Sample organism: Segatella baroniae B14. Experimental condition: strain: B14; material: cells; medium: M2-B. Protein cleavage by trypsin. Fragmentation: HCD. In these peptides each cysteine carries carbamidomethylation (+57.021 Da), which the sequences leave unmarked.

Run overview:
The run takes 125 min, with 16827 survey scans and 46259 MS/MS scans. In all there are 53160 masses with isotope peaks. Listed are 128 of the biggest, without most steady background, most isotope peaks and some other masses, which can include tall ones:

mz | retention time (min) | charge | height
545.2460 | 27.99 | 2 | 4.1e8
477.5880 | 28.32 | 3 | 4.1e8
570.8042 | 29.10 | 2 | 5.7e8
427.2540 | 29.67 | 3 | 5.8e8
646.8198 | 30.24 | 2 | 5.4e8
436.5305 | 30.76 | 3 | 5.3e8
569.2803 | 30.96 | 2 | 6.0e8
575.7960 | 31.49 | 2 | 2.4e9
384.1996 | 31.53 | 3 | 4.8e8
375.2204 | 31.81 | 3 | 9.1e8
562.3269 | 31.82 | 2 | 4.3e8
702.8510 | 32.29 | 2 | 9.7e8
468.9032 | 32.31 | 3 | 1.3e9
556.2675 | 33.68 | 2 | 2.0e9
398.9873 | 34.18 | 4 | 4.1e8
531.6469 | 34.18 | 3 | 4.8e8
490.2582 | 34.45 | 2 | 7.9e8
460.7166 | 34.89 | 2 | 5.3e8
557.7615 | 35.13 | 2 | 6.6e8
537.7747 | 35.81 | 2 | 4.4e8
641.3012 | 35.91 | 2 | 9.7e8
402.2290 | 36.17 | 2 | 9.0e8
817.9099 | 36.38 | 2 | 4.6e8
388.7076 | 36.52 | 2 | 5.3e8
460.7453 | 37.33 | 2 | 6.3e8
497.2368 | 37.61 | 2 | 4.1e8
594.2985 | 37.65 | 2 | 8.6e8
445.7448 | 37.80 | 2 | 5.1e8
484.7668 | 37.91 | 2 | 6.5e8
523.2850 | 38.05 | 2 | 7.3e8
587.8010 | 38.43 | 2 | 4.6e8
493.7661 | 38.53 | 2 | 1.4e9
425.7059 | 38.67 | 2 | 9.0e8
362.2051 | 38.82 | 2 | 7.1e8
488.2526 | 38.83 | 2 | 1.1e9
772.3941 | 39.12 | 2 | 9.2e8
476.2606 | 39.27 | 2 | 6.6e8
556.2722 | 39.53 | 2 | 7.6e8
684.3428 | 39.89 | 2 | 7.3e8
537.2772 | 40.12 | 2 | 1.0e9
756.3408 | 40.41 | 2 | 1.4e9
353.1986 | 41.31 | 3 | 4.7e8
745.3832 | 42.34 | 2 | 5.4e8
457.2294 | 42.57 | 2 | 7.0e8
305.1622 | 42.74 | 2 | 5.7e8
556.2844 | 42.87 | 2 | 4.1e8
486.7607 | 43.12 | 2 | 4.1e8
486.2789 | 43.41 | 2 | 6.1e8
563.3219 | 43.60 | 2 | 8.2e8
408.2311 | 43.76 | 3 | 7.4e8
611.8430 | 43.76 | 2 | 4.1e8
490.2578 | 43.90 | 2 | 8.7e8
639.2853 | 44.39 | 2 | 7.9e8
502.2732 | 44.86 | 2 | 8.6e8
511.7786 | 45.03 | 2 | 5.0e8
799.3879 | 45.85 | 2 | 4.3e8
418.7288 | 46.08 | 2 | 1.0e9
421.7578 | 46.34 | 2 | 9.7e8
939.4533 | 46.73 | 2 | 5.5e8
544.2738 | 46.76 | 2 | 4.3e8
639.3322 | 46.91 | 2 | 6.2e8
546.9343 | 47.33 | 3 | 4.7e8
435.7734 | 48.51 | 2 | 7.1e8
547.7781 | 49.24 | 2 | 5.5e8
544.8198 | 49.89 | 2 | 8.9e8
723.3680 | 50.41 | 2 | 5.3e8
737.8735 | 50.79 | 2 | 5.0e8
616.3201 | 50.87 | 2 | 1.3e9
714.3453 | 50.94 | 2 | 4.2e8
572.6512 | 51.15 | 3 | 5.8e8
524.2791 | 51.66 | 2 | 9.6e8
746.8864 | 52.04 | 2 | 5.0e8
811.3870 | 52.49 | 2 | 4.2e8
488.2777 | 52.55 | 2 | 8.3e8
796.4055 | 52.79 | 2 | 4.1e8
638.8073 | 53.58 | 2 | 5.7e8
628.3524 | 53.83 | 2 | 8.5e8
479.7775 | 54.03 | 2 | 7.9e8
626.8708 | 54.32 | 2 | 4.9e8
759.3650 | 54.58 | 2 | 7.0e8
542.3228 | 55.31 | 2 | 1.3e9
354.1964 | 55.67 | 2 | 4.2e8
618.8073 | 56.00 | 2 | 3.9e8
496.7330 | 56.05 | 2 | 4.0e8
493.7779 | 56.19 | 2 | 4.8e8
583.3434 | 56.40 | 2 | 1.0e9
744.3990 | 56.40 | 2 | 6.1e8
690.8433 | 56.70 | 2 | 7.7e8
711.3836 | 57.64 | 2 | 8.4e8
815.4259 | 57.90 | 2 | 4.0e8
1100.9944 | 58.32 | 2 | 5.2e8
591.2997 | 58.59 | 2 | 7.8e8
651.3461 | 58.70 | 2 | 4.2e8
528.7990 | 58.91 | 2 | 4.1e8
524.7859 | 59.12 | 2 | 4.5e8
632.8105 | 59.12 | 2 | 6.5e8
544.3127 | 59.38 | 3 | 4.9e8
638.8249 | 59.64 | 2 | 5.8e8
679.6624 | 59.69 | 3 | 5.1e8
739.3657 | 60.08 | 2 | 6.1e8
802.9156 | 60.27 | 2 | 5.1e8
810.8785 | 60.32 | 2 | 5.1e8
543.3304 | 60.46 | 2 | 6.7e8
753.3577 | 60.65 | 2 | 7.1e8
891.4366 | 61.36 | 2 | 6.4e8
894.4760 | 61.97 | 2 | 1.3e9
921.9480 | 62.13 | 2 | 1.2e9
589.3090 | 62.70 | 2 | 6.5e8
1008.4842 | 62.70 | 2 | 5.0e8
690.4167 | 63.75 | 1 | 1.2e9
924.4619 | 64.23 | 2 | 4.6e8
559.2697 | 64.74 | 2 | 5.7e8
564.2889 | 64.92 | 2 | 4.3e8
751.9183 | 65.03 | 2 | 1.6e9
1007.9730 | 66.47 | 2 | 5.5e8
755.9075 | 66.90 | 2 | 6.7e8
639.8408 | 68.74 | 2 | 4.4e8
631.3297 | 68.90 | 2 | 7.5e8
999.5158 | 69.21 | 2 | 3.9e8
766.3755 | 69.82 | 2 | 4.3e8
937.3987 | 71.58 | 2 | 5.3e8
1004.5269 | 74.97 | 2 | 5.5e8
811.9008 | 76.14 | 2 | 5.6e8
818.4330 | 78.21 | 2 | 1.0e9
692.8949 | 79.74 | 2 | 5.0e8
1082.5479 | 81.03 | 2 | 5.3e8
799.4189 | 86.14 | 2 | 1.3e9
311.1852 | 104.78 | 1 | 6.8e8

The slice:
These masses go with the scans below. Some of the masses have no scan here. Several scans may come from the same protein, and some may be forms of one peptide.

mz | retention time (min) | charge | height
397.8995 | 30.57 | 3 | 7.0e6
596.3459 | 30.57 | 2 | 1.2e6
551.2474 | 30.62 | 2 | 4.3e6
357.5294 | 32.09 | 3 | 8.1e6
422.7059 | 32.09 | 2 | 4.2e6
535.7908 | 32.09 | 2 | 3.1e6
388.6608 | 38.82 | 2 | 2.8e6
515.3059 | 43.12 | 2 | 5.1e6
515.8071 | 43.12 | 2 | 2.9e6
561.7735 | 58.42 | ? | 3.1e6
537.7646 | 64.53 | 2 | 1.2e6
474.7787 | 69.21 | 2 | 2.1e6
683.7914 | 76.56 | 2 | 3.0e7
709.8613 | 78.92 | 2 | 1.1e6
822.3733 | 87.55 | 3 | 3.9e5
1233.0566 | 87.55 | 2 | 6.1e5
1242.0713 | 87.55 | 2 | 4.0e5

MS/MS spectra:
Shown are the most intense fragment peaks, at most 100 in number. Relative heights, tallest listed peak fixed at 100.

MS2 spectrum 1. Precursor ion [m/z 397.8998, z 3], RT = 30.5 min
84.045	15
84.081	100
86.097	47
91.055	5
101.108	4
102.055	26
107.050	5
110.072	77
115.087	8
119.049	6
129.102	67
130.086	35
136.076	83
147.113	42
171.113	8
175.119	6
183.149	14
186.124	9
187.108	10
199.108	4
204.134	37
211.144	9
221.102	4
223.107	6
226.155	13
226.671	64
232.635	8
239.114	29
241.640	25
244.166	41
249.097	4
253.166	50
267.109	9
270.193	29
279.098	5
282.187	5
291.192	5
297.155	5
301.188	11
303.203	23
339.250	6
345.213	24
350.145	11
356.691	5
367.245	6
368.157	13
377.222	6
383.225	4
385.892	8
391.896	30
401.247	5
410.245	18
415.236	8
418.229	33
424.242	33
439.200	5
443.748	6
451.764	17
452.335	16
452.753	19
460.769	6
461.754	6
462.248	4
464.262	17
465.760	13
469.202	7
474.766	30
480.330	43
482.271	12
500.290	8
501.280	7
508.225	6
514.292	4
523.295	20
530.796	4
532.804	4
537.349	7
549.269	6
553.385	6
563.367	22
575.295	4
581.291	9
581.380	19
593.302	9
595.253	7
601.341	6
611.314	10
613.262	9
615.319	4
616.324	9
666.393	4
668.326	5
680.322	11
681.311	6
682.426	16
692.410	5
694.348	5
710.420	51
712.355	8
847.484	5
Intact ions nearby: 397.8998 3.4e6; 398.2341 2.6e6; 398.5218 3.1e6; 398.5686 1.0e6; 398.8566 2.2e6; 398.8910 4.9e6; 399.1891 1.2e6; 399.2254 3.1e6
Labelled peaks: imm. E-H2O = 84.045 | imm. K-NH3 = 84.081 | imm. L/I = 86.097 | imm. K = 101.108 | imm. E = 102.055 | imm. H = 110.072 | y1-H2O = 129.102 | y1-NH3 = 130.086 | y1 = 147.113 | int. TP-CO = 171.113 | b3-H2O 2+ = 175.119 | int. PL-CO = 183.149 | int. TP = 199.108 | int. PL = 211.144 | int. HT-H2O = 221.102 | y2-H2O = 226.155 | y4-H2O 2+ = 232.635 | int. HT = 239.114 | y4 2+ = 241.640 | y2 = 244.166 | int. EH-H2O = 249.097 | b2-NH3 = 253.166 | int. EH = 267.109 | b2 = 270.193 | b5-H2O 2+ = 282.187 | b5 2+ = 291.192 | y5-H2O 2+ = 297.155 | a3 = 339.250 | y3 = 345.213 | int. TEH-H2O = 350.145 | b3 = 367.245 | int. TEH = 368.157 | prec-H2O 3+ = 391.896 | b7-H2O 2+ = 415.236 | b7 2+ = 424.242 | a4 = 452.335 | y8 2+ = 461.754 | y4-H2O = 464.262 | b8-H2O 2+ = 465.760 | int. TEHT = 469.202 | b8 2+ = 474.766 | b4 = 480.330 | y4 = 482.271 | b9-H2O 2+ = 514.292 | b9 2+ = 523.295 | y9-H2O 2+ = 530.796 | a5 = 553.385 | b5-H2O = 563.367 | b5 = 581.380 | y5-H2O = 593.302 | y5 = 611.314 | a6 = 682.426 | b6-H2O = 692.410 | y6-H2O = 694.348 | b6 = 710.420 | b7 = 847.484
Assignment: LRPLTEHTPK
Chance of being right: 99%
Other contenders: -
Source protein: Glucose-1-phosphate cytidylyltransferase (PBR_1275, D8DTM4, Segatella baroniae)

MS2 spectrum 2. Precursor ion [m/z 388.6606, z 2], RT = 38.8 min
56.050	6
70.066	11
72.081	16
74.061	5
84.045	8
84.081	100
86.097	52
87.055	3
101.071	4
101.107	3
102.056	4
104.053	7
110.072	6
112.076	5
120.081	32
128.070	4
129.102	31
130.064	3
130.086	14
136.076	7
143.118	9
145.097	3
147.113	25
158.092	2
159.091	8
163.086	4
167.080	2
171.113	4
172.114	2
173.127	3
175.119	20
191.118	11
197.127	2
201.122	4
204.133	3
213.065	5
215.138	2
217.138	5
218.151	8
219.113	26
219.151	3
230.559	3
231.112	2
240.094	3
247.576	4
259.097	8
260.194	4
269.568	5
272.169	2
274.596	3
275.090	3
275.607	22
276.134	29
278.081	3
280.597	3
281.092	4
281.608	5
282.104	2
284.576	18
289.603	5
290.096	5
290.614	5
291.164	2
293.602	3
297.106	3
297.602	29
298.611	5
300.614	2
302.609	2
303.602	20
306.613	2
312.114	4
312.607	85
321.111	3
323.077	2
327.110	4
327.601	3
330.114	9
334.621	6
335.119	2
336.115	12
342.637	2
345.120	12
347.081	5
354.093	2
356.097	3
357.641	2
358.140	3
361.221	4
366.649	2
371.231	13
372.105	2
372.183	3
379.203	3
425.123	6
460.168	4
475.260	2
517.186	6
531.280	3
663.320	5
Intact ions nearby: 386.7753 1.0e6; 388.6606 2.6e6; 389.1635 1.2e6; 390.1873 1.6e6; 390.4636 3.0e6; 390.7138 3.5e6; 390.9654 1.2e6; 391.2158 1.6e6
Labelled peaks: -
Assignment: no peptide assigned

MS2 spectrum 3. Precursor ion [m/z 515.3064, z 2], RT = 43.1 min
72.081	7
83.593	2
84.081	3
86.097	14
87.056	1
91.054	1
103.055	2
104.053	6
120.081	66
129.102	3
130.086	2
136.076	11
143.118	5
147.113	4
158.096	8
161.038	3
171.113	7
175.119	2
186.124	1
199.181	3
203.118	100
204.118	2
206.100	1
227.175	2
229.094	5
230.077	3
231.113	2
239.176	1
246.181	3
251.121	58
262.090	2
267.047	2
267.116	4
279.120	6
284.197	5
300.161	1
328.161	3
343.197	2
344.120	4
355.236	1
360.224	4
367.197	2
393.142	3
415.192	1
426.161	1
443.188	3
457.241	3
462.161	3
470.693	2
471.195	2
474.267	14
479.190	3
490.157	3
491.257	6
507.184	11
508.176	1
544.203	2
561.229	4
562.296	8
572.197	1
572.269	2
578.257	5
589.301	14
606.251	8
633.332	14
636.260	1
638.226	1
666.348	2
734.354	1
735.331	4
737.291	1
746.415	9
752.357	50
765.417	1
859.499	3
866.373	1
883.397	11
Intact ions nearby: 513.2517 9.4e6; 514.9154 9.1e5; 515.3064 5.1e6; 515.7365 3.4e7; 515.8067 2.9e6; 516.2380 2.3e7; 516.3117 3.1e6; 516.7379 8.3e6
Labelled peaks: imm. V = 72.081 | imm. L/I = 86.097 | a2 = 143.118 | b2 = 171.113 | y1 = 175.119 | b3 = 284.197 | y5 = 491.257 | y6 = 562.296 | y7 = 633.332 | y8 = 746.415 | y9 = 859.499
Assignment: AVILAAGTASR
Chance of being right: 90%
Other contenders: -
Source protein: Glucose-1-phosphate cytidylyltransferase (PBR_1275, D8DTM4, Segatella baroniae)
Likely co-fragmented peptide: FMYDNNVK (2+), giving y1 = 147.113 | y2 = 246.181 | y3 = 360.224 | y4 = 474.267 | y6 = 752.357 | y7 = 883.397

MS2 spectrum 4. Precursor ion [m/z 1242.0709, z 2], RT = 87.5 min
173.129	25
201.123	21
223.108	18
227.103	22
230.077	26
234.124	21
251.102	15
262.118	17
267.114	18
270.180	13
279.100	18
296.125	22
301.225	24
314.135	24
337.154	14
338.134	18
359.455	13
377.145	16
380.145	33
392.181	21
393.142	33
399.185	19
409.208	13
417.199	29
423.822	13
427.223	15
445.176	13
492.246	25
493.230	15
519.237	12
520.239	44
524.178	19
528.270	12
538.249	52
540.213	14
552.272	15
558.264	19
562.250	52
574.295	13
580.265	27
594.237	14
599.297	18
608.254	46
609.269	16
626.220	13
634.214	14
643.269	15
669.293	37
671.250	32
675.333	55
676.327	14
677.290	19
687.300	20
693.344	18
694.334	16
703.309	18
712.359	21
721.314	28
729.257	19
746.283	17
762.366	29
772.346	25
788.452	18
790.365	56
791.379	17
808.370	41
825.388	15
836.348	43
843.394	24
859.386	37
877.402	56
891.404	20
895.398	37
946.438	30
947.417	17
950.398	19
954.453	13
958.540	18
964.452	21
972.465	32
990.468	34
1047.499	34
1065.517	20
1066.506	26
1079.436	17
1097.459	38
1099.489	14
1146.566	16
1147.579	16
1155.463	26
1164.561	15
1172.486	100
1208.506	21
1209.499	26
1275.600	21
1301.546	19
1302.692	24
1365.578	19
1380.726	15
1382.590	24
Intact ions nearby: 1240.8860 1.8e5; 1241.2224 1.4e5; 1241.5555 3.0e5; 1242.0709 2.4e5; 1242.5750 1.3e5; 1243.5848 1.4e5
Labelled peaks: a2 = 173.129 | b2 = 201.123 | y2 = 223.108 | int. IGV = 270.180 | int. PES-H2O = 296.125 | int. PES = 314.135 | y3 = 337.154 | int. DNF = 377.145 | int. TDY = 380.145 | int. DYL = 392.181 | int. YDN = 393.142 | b4-H2O = 399.185 | b4 = 417.199 | int. TDYL = 493.230 | b5-H2O = 562.250 | b5 = 580.265 | b6-H2O = 675.333 | b6 = 693.344 | b7-H2O = 790.365 | b7 = 808.370 | b8-H2O = 877.402 | b8 = 895.398 | b9-H2O = 990.468 | b10-H2O = 1047.499 | b10 = 1065.517 | b11-H2O = 1146.566 | b11-H2O isotope = 1147.579 | b11 = 1164.561 | b12-H2O = 1275.600
Assignment: TVTDYLDSIGVEPESIM[Oxidation]YDNFG at M+2
Chance of being right: 55%
Other contenders: TVTDYLDSIGVEP[Oxidation]ESIMYDNFG at M+2, 30%; TVTDYLDSIGVEPESIM[Oxidation]YDN[Deamidated]FG at M+1, 5%
Source protein: Na(+)-translocating NADH-quinone reductase subunit F (nqrF, D8DWB6, Segatella baroniae)

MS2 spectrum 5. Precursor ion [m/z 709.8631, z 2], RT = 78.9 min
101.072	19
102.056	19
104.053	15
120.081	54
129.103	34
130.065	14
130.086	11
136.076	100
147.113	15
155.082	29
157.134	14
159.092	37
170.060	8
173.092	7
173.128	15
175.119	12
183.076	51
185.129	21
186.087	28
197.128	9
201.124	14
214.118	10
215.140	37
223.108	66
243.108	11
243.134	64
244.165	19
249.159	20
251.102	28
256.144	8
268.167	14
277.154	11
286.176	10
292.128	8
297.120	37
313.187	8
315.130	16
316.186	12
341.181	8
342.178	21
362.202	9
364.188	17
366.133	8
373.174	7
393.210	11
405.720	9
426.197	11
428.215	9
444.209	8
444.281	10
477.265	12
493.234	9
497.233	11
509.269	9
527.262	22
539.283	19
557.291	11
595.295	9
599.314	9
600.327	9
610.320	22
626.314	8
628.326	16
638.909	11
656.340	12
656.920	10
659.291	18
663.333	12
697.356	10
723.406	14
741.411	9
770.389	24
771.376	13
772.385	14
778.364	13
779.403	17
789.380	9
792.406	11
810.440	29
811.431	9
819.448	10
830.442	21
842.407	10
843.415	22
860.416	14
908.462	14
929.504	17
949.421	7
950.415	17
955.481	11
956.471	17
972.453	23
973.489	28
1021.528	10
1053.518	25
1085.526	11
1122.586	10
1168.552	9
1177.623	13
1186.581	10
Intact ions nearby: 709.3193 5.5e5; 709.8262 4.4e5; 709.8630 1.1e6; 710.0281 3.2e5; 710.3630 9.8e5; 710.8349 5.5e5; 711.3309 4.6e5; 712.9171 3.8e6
Labelled peaks: -
Assignment: no confident match
A peptide near this m/z would explain some peaks: VNQIGSLTETLEAIEM[Oxidation]AHR (3+), giving y1 = 175.119 | b2 = 214.118 | b3 = 342.178 | b6 = 599.314 | y5 = 659.291 | y7 = 843.415 | y8 = 972.453 | y10 = 1186.581

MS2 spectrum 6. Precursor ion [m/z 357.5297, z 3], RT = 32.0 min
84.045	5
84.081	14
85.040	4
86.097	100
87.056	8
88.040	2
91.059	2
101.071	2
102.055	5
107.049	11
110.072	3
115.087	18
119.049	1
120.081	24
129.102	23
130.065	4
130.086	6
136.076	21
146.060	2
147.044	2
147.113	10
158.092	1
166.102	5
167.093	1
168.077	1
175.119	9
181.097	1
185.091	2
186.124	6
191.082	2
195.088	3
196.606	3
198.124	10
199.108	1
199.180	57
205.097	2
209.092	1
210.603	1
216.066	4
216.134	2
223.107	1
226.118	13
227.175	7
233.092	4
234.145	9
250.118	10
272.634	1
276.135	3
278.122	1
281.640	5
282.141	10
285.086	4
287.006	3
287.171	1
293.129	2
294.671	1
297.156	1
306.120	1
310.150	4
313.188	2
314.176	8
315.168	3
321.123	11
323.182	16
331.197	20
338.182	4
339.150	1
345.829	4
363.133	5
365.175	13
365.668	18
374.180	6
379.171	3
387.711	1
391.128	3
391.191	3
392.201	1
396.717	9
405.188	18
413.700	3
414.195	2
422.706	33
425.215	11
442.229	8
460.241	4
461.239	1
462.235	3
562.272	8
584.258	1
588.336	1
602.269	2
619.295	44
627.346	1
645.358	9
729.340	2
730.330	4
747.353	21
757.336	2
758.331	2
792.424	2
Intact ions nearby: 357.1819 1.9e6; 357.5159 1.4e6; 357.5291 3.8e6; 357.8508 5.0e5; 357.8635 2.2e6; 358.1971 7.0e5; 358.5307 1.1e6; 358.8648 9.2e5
Labelled peaks: imm. Q-NH3 = 84.045 | imm. L/I = 86.097 | imm. Q = 101.071 | imm. H = 110.072 | imm. Y = 136.076 | y1-NH3 = 158.092 | int. GH-CO = 167.093 | y1 = 175.119 | int. GH = 195.088 | int. PQ-CO = 198.124 | a2 = 199.180 | int. PQ = 226.118 | b2 = 227.175 | y4-H2O 2+ = 272.634 | y4 2+ = 281.640 | y7 3+ = 282.141 | y5 2+ = 310.150 | y2 = 338.182 | y6-H2O 2+ = 365.175 | y6-NH3 2+ = 365.668 | y6 2+ = 374.180 | y7-H2O 2+ = 413.700 | y7-NH3 2+ = 414.195 | y7 2+ = 422.706 | y3 = 425.215 | y4 = 562.272 | y5-NH3 = 602.269 | y5 = 619.295 | y6-H2O = 729.340 | y6-NH3 = 730.330 | y6 = 747.353
Assignment: LIPQGHSYR
Chance of being right: 99%
Other contenders: -
Source protein: Glucose-1-phosphate cytidylyltransferase (PBR_1275, D8DTM4, Segatella baroniae)

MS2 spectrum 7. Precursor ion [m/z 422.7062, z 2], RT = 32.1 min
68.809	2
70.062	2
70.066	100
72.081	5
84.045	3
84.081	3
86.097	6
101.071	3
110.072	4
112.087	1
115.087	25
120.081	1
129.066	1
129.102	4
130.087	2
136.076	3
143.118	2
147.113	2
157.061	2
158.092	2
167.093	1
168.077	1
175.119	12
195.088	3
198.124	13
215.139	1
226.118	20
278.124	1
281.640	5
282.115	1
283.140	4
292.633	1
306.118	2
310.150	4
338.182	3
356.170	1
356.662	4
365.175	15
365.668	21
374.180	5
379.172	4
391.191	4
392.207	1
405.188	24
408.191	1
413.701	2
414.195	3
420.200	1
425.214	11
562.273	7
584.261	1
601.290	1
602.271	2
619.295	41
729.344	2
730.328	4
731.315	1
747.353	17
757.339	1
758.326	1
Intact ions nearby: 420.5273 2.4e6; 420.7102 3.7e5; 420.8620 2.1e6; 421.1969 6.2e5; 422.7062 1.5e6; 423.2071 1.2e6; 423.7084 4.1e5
Compared with scan 6, the neutral mass is about 226.17 Da lighter. The two peak together, so the shorter may have broken off the longer in the ion source. The peaks in common include scan 6's y2, y3, y4, y4 2+, y5, y5 2+, y6 and y6 2+.
Labelled peaks: imm. P = 70.066 | imm. Q-NH3 = 84.045 | imm. Q = 101.071 | imm. H = 110.072 | imm. R-NH3 = 112.087 | imm. Y = 136.076 | y1-NH3 = 158.092 | int. GH-CO = 167.093 | y1 = 175.119 | int. GH = 195.088 | a2 = 198.124 | b2 = 226.118 | y4 2+ = 281.640 | b3 = 283.140 | y5 2+ = 310.150 | y2 = 338.182 | y6-H2O 2+ = 365.175 | y6-NH3 2+ = 365.668 | y6 2+ = 374.180 | y3-NH3 = 408.191 | prec-H2O 2+ = 413.701 | prec-NH3 2+ = 414.195 | b4 = 420.200 | y3 = 425.214 | y4 = 562.273 | y5-H2O = 601.290 | y5-NH3 = 602.271 | y5 = 619.295 | y6-H2O = 729.344 | y6-NH3 = 730.328 | y6 = 747.353
Assignment: PQGHSYR
Chance of being right: 99%
Other contenders: -
Source protein: Glucose-1-phosphate cytidylyltransferase (PBR_1275, D8DTM4, Segatella baroniae)

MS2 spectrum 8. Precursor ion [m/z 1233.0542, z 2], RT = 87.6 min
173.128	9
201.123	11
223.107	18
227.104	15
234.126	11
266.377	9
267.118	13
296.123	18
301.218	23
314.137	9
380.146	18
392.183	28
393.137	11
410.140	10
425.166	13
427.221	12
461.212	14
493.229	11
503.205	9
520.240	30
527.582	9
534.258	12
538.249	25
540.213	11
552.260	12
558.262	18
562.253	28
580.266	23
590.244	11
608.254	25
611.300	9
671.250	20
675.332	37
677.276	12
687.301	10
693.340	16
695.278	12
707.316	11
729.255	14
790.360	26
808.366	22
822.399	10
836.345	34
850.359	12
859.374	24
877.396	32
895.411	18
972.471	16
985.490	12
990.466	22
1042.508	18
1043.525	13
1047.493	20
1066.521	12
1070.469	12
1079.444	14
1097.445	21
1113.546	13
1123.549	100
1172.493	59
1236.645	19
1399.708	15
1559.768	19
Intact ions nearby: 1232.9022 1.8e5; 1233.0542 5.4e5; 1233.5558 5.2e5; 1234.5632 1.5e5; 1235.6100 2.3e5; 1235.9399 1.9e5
Labelled peaks: a2 = 173.128 | b2 = 201.123 | y2 = 223.107 | int. PES-H2O = 296.123 | int. PES = 314.137 | int. TDY = 380.146 | int. DYL = 392.183 | int. YDN = 393.137 | int. MYD = 410.140 | int. PESI = 427.221 | int. TDYL = 493.229 | int. YDNF = 540.213 | int. PESIM = 558.262 | b5-H2O = 562.253 | b5 = 580.266 | b6-H2O = 675.332 | b6 = 693.340 | y6-NH3 = 729.255 | b7-H2O = 790.360 | b7 = 808.366 | y7 = 859.374 | b8-H2O = 877.396 | b8 = 895.411 | b9-H2O = 990.466 | b10-H2O = 1047.493 | y10 = 1172.493
Assignment: TVTDYLDSIGVEPESIMYDNFG
Chance of being right: 90%
Other contenders: -
Source protein: Na(+)-translocating NADH-quinone reductase subunit F (nqrF, D8DWB6, Segatella baroniae)

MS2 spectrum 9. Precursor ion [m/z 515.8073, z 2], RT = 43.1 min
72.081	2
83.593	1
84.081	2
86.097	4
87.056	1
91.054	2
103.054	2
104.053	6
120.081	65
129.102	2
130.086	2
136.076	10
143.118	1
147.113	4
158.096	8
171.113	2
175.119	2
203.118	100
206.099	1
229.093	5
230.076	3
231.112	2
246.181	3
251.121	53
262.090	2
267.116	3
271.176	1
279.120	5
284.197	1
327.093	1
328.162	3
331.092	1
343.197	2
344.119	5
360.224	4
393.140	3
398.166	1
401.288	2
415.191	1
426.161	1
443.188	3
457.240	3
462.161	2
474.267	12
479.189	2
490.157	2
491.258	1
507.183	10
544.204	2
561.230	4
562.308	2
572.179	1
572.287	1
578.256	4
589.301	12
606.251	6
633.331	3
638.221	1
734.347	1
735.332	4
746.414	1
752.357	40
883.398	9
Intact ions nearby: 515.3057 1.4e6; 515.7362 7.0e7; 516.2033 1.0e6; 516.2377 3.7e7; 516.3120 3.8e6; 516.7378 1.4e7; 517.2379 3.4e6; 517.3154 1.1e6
Labelled peaks: imm. V = 72.081 | imm. L/I = 86.097 | a2 = 143.118 | b2 = 171.113 | y1 = 175.119 | b3 = 284.197 | y5 = 491.258 | y7 = 633.331 | y8 = 746.414
Assignment: AVILAAGTASR at M+1
Chance of being right: 35%
Other contenders: -
Source protein: Glucose-1-phosphate cytidylyltransferase (PBR_1275, D8DTM4, Segatella baroniae), if the peptide is right

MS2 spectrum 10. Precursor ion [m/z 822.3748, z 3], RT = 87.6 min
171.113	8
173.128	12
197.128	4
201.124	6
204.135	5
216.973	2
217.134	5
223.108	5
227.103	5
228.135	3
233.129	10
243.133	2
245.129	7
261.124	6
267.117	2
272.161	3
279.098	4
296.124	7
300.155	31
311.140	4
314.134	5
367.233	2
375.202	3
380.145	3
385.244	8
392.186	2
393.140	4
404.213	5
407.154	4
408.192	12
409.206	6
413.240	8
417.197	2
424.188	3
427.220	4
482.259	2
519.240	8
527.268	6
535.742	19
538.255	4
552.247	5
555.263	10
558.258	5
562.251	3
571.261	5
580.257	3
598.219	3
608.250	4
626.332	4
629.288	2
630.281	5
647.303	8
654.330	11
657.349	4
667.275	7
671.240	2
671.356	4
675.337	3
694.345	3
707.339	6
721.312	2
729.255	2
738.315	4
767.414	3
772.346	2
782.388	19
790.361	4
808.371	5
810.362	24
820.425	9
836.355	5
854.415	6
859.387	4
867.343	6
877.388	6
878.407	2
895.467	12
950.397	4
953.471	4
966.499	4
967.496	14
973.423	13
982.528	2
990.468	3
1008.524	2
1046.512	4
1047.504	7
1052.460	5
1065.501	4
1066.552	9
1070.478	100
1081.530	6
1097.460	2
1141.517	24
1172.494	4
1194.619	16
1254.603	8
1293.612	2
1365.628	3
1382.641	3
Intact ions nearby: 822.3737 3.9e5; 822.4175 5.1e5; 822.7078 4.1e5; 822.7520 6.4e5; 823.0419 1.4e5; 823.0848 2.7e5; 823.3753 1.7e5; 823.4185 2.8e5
The same neutral mass as scan 8, at another charge and at about the same time. Recurring here: that scan's b2, b5, b7, y2 and y10.
Labelled peaks: a2 = 173.128 | b2 = 201.124 | y2 = 223.108 | b4 = 417.197 | b5-H2O = 562.251 | b5 = 580.257 | y5-NH3 = 598.219 | b6-H2O = 675.337 | y6-NH3 = 729.255 | b7-H2O = 790.361 | b7 = 808.371 | b8-H2O = 877.388 | b9-H2O = 990.468 | b10-H2O = 1047.504 | b10 = 1065.501 | y10 = 1172.494 | b12 = 1293.612
Assignment: TVTDYLDSIGVEPESIMYDNFG
Chance of being right: 90%
Other contenders: -
Source protein: Na(+)-translocating NADH-quinone reductase subunit F (nqrF, D8DWB6, Segatella baroniae)

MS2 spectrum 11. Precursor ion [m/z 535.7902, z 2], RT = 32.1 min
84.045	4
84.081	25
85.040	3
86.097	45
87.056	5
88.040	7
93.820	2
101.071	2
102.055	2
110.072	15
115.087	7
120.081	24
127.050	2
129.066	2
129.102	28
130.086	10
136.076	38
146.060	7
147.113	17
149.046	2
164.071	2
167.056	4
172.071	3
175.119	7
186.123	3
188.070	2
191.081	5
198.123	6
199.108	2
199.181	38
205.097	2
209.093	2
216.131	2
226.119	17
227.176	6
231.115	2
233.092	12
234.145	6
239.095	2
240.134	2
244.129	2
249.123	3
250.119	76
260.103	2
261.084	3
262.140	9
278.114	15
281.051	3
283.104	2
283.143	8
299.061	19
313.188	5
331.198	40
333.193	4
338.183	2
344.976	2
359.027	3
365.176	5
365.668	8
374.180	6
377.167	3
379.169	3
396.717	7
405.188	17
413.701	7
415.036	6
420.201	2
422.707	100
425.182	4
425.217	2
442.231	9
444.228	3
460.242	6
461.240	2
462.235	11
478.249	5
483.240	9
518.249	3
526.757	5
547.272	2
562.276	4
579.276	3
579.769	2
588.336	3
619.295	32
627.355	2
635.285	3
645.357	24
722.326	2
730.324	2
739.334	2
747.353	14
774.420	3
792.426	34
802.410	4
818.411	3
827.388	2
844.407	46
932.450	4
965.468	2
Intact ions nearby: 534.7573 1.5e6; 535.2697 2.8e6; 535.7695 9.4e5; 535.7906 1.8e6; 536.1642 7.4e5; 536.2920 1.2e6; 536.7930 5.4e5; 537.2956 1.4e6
The same neutral mass as scan 6, in a different charge state and at about the same time. Shared peaks include scan 6's y1, y2, y3, y4, y5, y6, y6 2+ and y7 2+.
Labelled peaks: imm. Q-NH3 = 84.045 | imm. L/I = 86.097 | imm. Q = 101.071 | imm. H = 110.072 | imm. Y = 136.076 | y1 = 175.119 | a2 = 199.181 | b2 = 227.176 | int. PQG = 283.143 | y2 = 338.183 | y6-H2O 2+ = 365.176 | y6-NH3 2+ = 365.668 | y6 2+ = 374.180 | y7-H2O 2+ = 413.701 | int. PQGH = 420.201 | y7 2+ = 422.707 | y3 = 425.217 | y4 = 562.276 | y5 = 619.295 | y6-NH3 = 730.324 | y6 = 747.353 | y7-NH3 = 827.388 | y7 = 844.407
Assignment: LIPQGHSYR
Chance of being right: 99%
Other contenders: -
Source protein: Glucose-1-phosphate cytidylyltransferase (PBR_1275, D8DTM4, Segatella baroniae)
Likely co-fragmented peptide: NYFGKEPSK (2+), giving y1 = 147.113 | y2 = 234.145 | b2 = 278.114 | y3 = 331.198 | b3 = 425.182 | y4 = 460.242 | y5 = 588.336 | y6 = 645.357 | y7 = 792.426

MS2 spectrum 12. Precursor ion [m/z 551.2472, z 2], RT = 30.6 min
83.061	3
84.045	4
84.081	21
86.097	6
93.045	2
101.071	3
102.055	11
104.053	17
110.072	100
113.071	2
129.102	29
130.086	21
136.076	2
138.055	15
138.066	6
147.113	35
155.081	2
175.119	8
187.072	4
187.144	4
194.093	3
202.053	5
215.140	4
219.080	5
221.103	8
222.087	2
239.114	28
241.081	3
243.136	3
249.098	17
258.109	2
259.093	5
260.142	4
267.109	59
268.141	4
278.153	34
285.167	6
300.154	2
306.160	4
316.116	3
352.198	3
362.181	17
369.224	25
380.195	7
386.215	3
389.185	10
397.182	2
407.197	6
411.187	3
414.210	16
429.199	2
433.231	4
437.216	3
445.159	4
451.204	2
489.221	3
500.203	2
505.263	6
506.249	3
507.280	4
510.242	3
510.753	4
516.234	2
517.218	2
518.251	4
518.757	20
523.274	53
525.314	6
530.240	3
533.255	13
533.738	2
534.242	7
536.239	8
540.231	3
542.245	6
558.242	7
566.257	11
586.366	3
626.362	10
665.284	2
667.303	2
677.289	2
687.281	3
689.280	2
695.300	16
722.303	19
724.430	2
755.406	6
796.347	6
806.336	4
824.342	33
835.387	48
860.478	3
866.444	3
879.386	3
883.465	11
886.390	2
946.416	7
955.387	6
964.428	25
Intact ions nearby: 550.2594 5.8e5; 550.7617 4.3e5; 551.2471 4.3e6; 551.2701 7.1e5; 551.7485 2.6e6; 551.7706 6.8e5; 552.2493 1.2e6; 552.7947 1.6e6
Labelled peaks: imm. E-H2O = 84.045 | imm. K-NH3 = 84.081 | imm. L/I = 86.097 | imm. E = 102.055 | imm. M = 104.053 | imm. H = 110.072 | y1-H2O = 129.102 | y1-NH3 = 130.086 | y1 = 147.113 | int. GE = 187.072 | int. EL-CO = 215.140 | a2 = 239.114 | int. EE-H2O = 241.081 | int. EL = 243.136 | b2-H2O = 249.098 | int. EE = 259.093 | y2-H2O = 260.142 | b2 = 267.109 | y2 = 278.153 | int. ELG = 300.154 | int. GEE = 316.116 | a3 = 352.198 | b3-H2O = 362.181 | b3 = 380.195 | y3-H2O = 389.185 | y3 = 407.197 | int. ELGE = 429.199 | b4 = 437.216 | int. GEEE = 445.159 | y4 = 536.239 | prec-H2O 2+ = 542.245 | b5 = 566.257 | y5 = 665.284 | a6 = 667.303 | b6-H2O = 677.289 | b6 = 695.300 | y6 = 722.303 | a7 = 796.347 | b7-H2O = 806.336 | b7 = 824.342 | y7 = 835.387 | y8-H2O = 946.416 | b8 = 955.387 | y8 = 964.428
Assignment: HELGEEEMK
Chance of being right: 99%
Other contenders: -
Source protein: Glucose-1-phosphate cytidylyltransferase (PBR_1275, D8DTM4, Segatella baroniae)
Likely co-fragmented peptide: AM[Oxidation]QETGVPPR (2+), giving y1 = 175.119 | b2 = 219.080 | y3 = 369.224 | y5 = 525.314 | y6 = 626.362 | y7 = 755.406 | y8 = 883.465

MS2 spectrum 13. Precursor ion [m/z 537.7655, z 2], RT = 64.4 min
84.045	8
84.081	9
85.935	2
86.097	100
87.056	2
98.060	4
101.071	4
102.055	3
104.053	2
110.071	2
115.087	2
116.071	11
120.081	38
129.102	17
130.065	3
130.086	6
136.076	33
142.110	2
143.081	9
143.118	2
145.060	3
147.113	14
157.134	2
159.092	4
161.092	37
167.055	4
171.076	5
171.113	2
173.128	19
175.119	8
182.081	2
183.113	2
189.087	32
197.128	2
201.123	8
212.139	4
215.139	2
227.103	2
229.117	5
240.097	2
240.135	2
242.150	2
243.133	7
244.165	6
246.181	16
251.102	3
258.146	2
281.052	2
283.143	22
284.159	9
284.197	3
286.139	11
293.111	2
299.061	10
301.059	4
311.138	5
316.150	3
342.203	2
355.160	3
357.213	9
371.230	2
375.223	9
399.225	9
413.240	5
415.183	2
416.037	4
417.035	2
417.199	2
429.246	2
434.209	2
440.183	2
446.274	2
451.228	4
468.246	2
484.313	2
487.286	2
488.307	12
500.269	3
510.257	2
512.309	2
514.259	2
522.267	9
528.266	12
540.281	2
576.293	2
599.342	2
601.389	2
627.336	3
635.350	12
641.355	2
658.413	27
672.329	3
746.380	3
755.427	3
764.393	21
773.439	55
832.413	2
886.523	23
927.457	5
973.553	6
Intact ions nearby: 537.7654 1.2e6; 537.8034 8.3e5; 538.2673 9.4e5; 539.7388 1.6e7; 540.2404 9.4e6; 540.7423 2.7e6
Labelled peaks: imm. E-H2O = 84.045 | imm. L/I = 86.097 | imm. E = 102.055 | imm. F = 120.081 | imm. Y = 136.076 | y1 = 175.119 | a2 = 283.143 | b2 = 311.138 | b3 = 440.183 | y3 = 451.228 | y4 = 522.267 | y5 = 635.350 | y6-H2O = 746.380 | y6 = 764.393 | y7 = 927.457
Assignment: FYELAFER
Chance of being right: 99%
Other contenders: -
Source protein: Glucose-1-phosphate cytidylyltransferase (PBR_1275, D8DTM4, Segatella baroniae)
Likely co-fragmented peptide: TSIDGLLEVK (2+), giving y1 = 147.113 | b2 = 189.087 | y2 = 246.181 | y3 = 375.223 | b4 = 417.199 | y4 = 488.307 | y5 = 601.389 | y6 = 658.413 | y7 = 773.439 | y8 = 886.523 | y9 = 973.553

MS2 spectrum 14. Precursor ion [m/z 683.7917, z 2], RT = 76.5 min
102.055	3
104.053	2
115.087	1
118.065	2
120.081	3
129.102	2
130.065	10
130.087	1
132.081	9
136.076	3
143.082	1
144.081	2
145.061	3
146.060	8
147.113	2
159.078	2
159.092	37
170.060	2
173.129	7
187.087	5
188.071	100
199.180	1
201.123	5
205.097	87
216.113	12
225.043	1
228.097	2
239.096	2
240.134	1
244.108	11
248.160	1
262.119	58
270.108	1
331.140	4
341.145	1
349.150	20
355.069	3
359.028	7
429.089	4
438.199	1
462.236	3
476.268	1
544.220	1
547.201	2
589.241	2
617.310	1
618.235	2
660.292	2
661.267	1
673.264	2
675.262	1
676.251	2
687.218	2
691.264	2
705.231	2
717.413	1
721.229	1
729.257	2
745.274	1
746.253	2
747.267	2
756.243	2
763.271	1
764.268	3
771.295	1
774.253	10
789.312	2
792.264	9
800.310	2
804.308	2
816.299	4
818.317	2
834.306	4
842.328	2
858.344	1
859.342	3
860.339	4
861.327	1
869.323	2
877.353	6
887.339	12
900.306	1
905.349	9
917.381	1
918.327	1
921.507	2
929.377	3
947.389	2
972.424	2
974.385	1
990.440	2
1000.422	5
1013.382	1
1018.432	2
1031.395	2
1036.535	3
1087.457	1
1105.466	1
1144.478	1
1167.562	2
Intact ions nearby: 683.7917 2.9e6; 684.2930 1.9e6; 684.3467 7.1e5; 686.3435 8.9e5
Labelled peaks: -
Assignment: no reliable match

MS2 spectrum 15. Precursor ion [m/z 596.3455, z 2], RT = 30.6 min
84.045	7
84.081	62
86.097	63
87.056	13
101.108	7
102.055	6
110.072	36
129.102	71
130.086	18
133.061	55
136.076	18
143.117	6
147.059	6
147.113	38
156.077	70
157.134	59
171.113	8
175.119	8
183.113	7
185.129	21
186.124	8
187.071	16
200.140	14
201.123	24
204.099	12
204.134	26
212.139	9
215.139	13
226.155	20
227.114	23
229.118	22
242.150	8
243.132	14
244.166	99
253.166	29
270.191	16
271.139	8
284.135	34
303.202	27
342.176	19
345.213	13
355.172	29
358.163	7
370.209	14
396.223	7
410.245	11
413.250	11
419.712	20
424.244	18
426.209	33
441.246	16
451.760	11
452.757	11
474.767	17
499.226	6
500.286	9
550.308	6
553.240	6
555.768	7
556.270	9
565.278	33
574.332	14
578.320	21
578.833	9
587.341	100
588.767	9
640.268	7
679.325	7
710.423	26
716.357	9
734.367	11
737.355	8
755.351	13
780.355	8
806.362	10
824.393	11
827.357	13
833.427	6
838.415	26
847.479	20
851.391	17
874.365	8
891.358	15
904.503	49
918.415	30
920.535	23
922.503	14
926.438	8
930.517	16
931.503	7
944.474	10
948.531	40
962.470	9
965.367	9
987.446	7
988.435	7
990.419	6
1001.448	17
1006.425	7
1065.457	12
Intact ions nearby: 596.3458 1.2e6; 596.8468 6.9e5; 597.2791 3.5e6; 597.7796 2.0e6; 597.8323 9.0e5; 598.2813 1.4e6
Same neutral mass as scan 1, in a different charge state and at about the same time. Shared peaks include scan 1's b2, b6, b7, b7 2+, b8 2+, y1, y2 and y3.
Labelled peaks: imm. E-H2O = 84.045 | imm. K-NH3 = 84.081 | imm. L/I = 86.097 | imm. K = 101.108 | imm. E = 102.055 | imm. H = 110.072 | y1-H2O = 129.102 | y1-NH3 = 130.086 | y1 = 147.113 | y2-H2O = 226.155 | y2 = 244.166 | b2-NH3 = 253.166 | b2 = 270.191 | y3 = 345.213 | b7 2+ = 424.244 | b8 2+ = 474.767 | prec-H2O 2+ = 587.341 | b6 = 710.423 | b7 = 847.479 | y8-H2O = 904.503 | a8 = 920.535 | y8 = 922.503 | b8-H2O = 930.517 | b8-NH3 = 931.503 | b8 = 948.531
Assignment: LRPLTEHTPK
Chance of being right: 99%
Other contenders: -
Source protein: Glucose-1-phosphate cytidylyltransferase (PBR_1275, D8DTM4, Segatella baroniae)

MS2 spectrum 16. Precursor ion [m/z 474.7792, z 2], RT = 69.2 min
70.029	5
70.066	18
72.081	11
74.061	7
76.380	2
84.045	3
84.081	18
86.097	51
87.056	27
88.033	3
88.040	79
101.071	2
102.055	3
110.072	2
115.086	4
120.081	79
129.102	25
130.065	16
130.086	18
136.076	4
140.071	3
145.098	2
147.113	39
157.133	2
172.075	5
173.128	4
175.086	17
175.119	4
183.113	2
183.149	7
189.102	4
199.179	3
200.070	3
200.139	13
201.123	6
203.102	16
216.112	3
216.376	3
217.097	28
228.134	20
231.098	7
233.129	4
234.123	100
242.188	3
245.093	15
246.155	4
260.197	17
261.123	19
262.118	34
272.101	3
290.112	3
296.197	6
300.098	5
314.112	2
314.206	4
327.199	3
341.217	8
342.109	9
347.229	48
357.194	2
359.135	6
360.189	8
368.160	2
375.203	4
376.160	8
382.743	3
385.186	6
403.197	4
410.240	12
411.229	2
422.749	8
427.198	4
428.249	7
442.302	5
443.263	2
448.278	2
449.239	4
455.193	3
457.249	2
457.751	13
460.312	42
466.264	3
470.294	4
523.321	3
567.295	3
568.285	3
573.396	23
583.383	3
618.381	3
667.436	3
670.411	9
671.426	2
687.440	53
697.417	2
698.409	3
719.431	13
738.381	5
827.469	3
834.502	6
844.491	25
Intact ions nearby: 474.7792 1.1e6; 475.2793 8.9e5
Labelled peaks: imm. K-NH3 = 84.081 | imm. L/I = 86.097 | a1 = 87.056 | imm. F = 120.081 | y1-H2O = 129.102 | y1-NH3 = 130.086 | y1 = 147.113 | int. LS-CO = 173.128 | int. LS-H2O = 183.113 | int. NI-CO = 200.139 | int. LS = 201.123 | int. NI = 228.134 | a2 = 234.123 | y2-H2O = 242.188 | b2-NH3 = 245.093 | y2 = 260.197 | b2 = 262.118 | int. ILS-H2O = 296.197 | int. ILS = 314.206 | int. NIL = 341.217 | y3 = 347.229 | b3-NH3 = 359.135 | int. FNI = 375.203 | b3 = 376.160 | int. NILS = 428.249 | y4-H2O = 442.302 | y4 = 460.312 | prec-NH3 2+ = 466.264 | y5 = 573.396 | y6-NH3 = 670.411 | y6 = 687.440 | y7 = 834.502
Assignment: NFNILSLK
Chance of being right: 99%
Other contenders: -
Source protein: Na(+)-translocating NADH-quinone reductase subunit F (nqrF, D8DWB6, Segatella baroniae)

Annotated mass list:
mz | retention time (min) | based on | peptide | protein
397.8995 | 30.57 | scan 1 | LRPLTEHTPK | Glucose-1-phosphate cytidylyltransferase (D8DTM4)
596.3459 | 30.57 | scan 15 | LRPLTEHTPK | Glucose-1-phosphate cytidylyltransferase (D8DTM4)
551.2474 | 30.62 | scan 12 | HELGEEEMK | Glucose-1-phosphate cytidylyltransferase (D8DTM4)
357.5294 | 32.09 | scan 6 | LIPQGHSYR | Glucose-1-phosphate cytidylyltransferase (D8DTM4)
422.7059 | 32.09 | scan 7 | PQGHSYR | Glucose-1-phosphate cytidylyltransferase (D8DTM4)
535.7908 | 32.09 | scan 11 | LIPQGHSYR | Glucose-1-phosphate cytidylyltransferase (D8DTM4)
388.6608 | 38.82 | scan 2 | no label | -
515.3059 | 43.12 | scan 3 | AVILAAGTASR | Glucose-1-phosphate cytidylyltransferase (D8DTM4)
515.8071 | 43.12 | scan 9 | AVILAAGTASR at M+1 (only a guess) | Glucose-1-phosphate cytidylyltransferase (D8DTM4), if the peptide is right
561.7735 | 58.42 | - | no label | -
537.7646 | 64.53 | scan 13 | FYELAFER | Glucose-1-phosphate cytidylyltransferase (D8DTM4)
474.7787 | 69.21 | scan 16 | NFNILSLK | nqrF
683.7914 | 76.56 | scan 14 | no label | -
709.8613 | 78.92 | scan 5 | no label | -
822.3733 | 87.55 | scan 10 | TVTDYLDSIGVEPESIMYDNFG | nqrF
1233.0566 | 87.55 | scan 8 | TVTDYLDSIGVEPESIMYDNFG | nqrF
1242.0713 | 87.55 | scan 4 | TVTDYLDSIGVEPESIM[Oxidation]YDNFG at M+2 (modification uncertain) | nqrF

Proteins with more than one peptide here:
- Scans 1, 3, 6, 7, 11, 12, 13 and 15: 6 peptides of Glucose-1-phosphate cytidylyltransferase (PBR_1275, D8DTM4, Segatella baroniae). These scans cover residues 3-23, 134-142 and 198-214 of its 244 residues. Scan 9 may belong here too.
- Scans 4, 8, 10 and 16: 2 peptides of Na(+)-translocating NADH-quinone reductase subunit F (nqrF, D8DWB6, Segatella baroniae). These scans cover residues 198-205 and 401-422 of its 422 residues.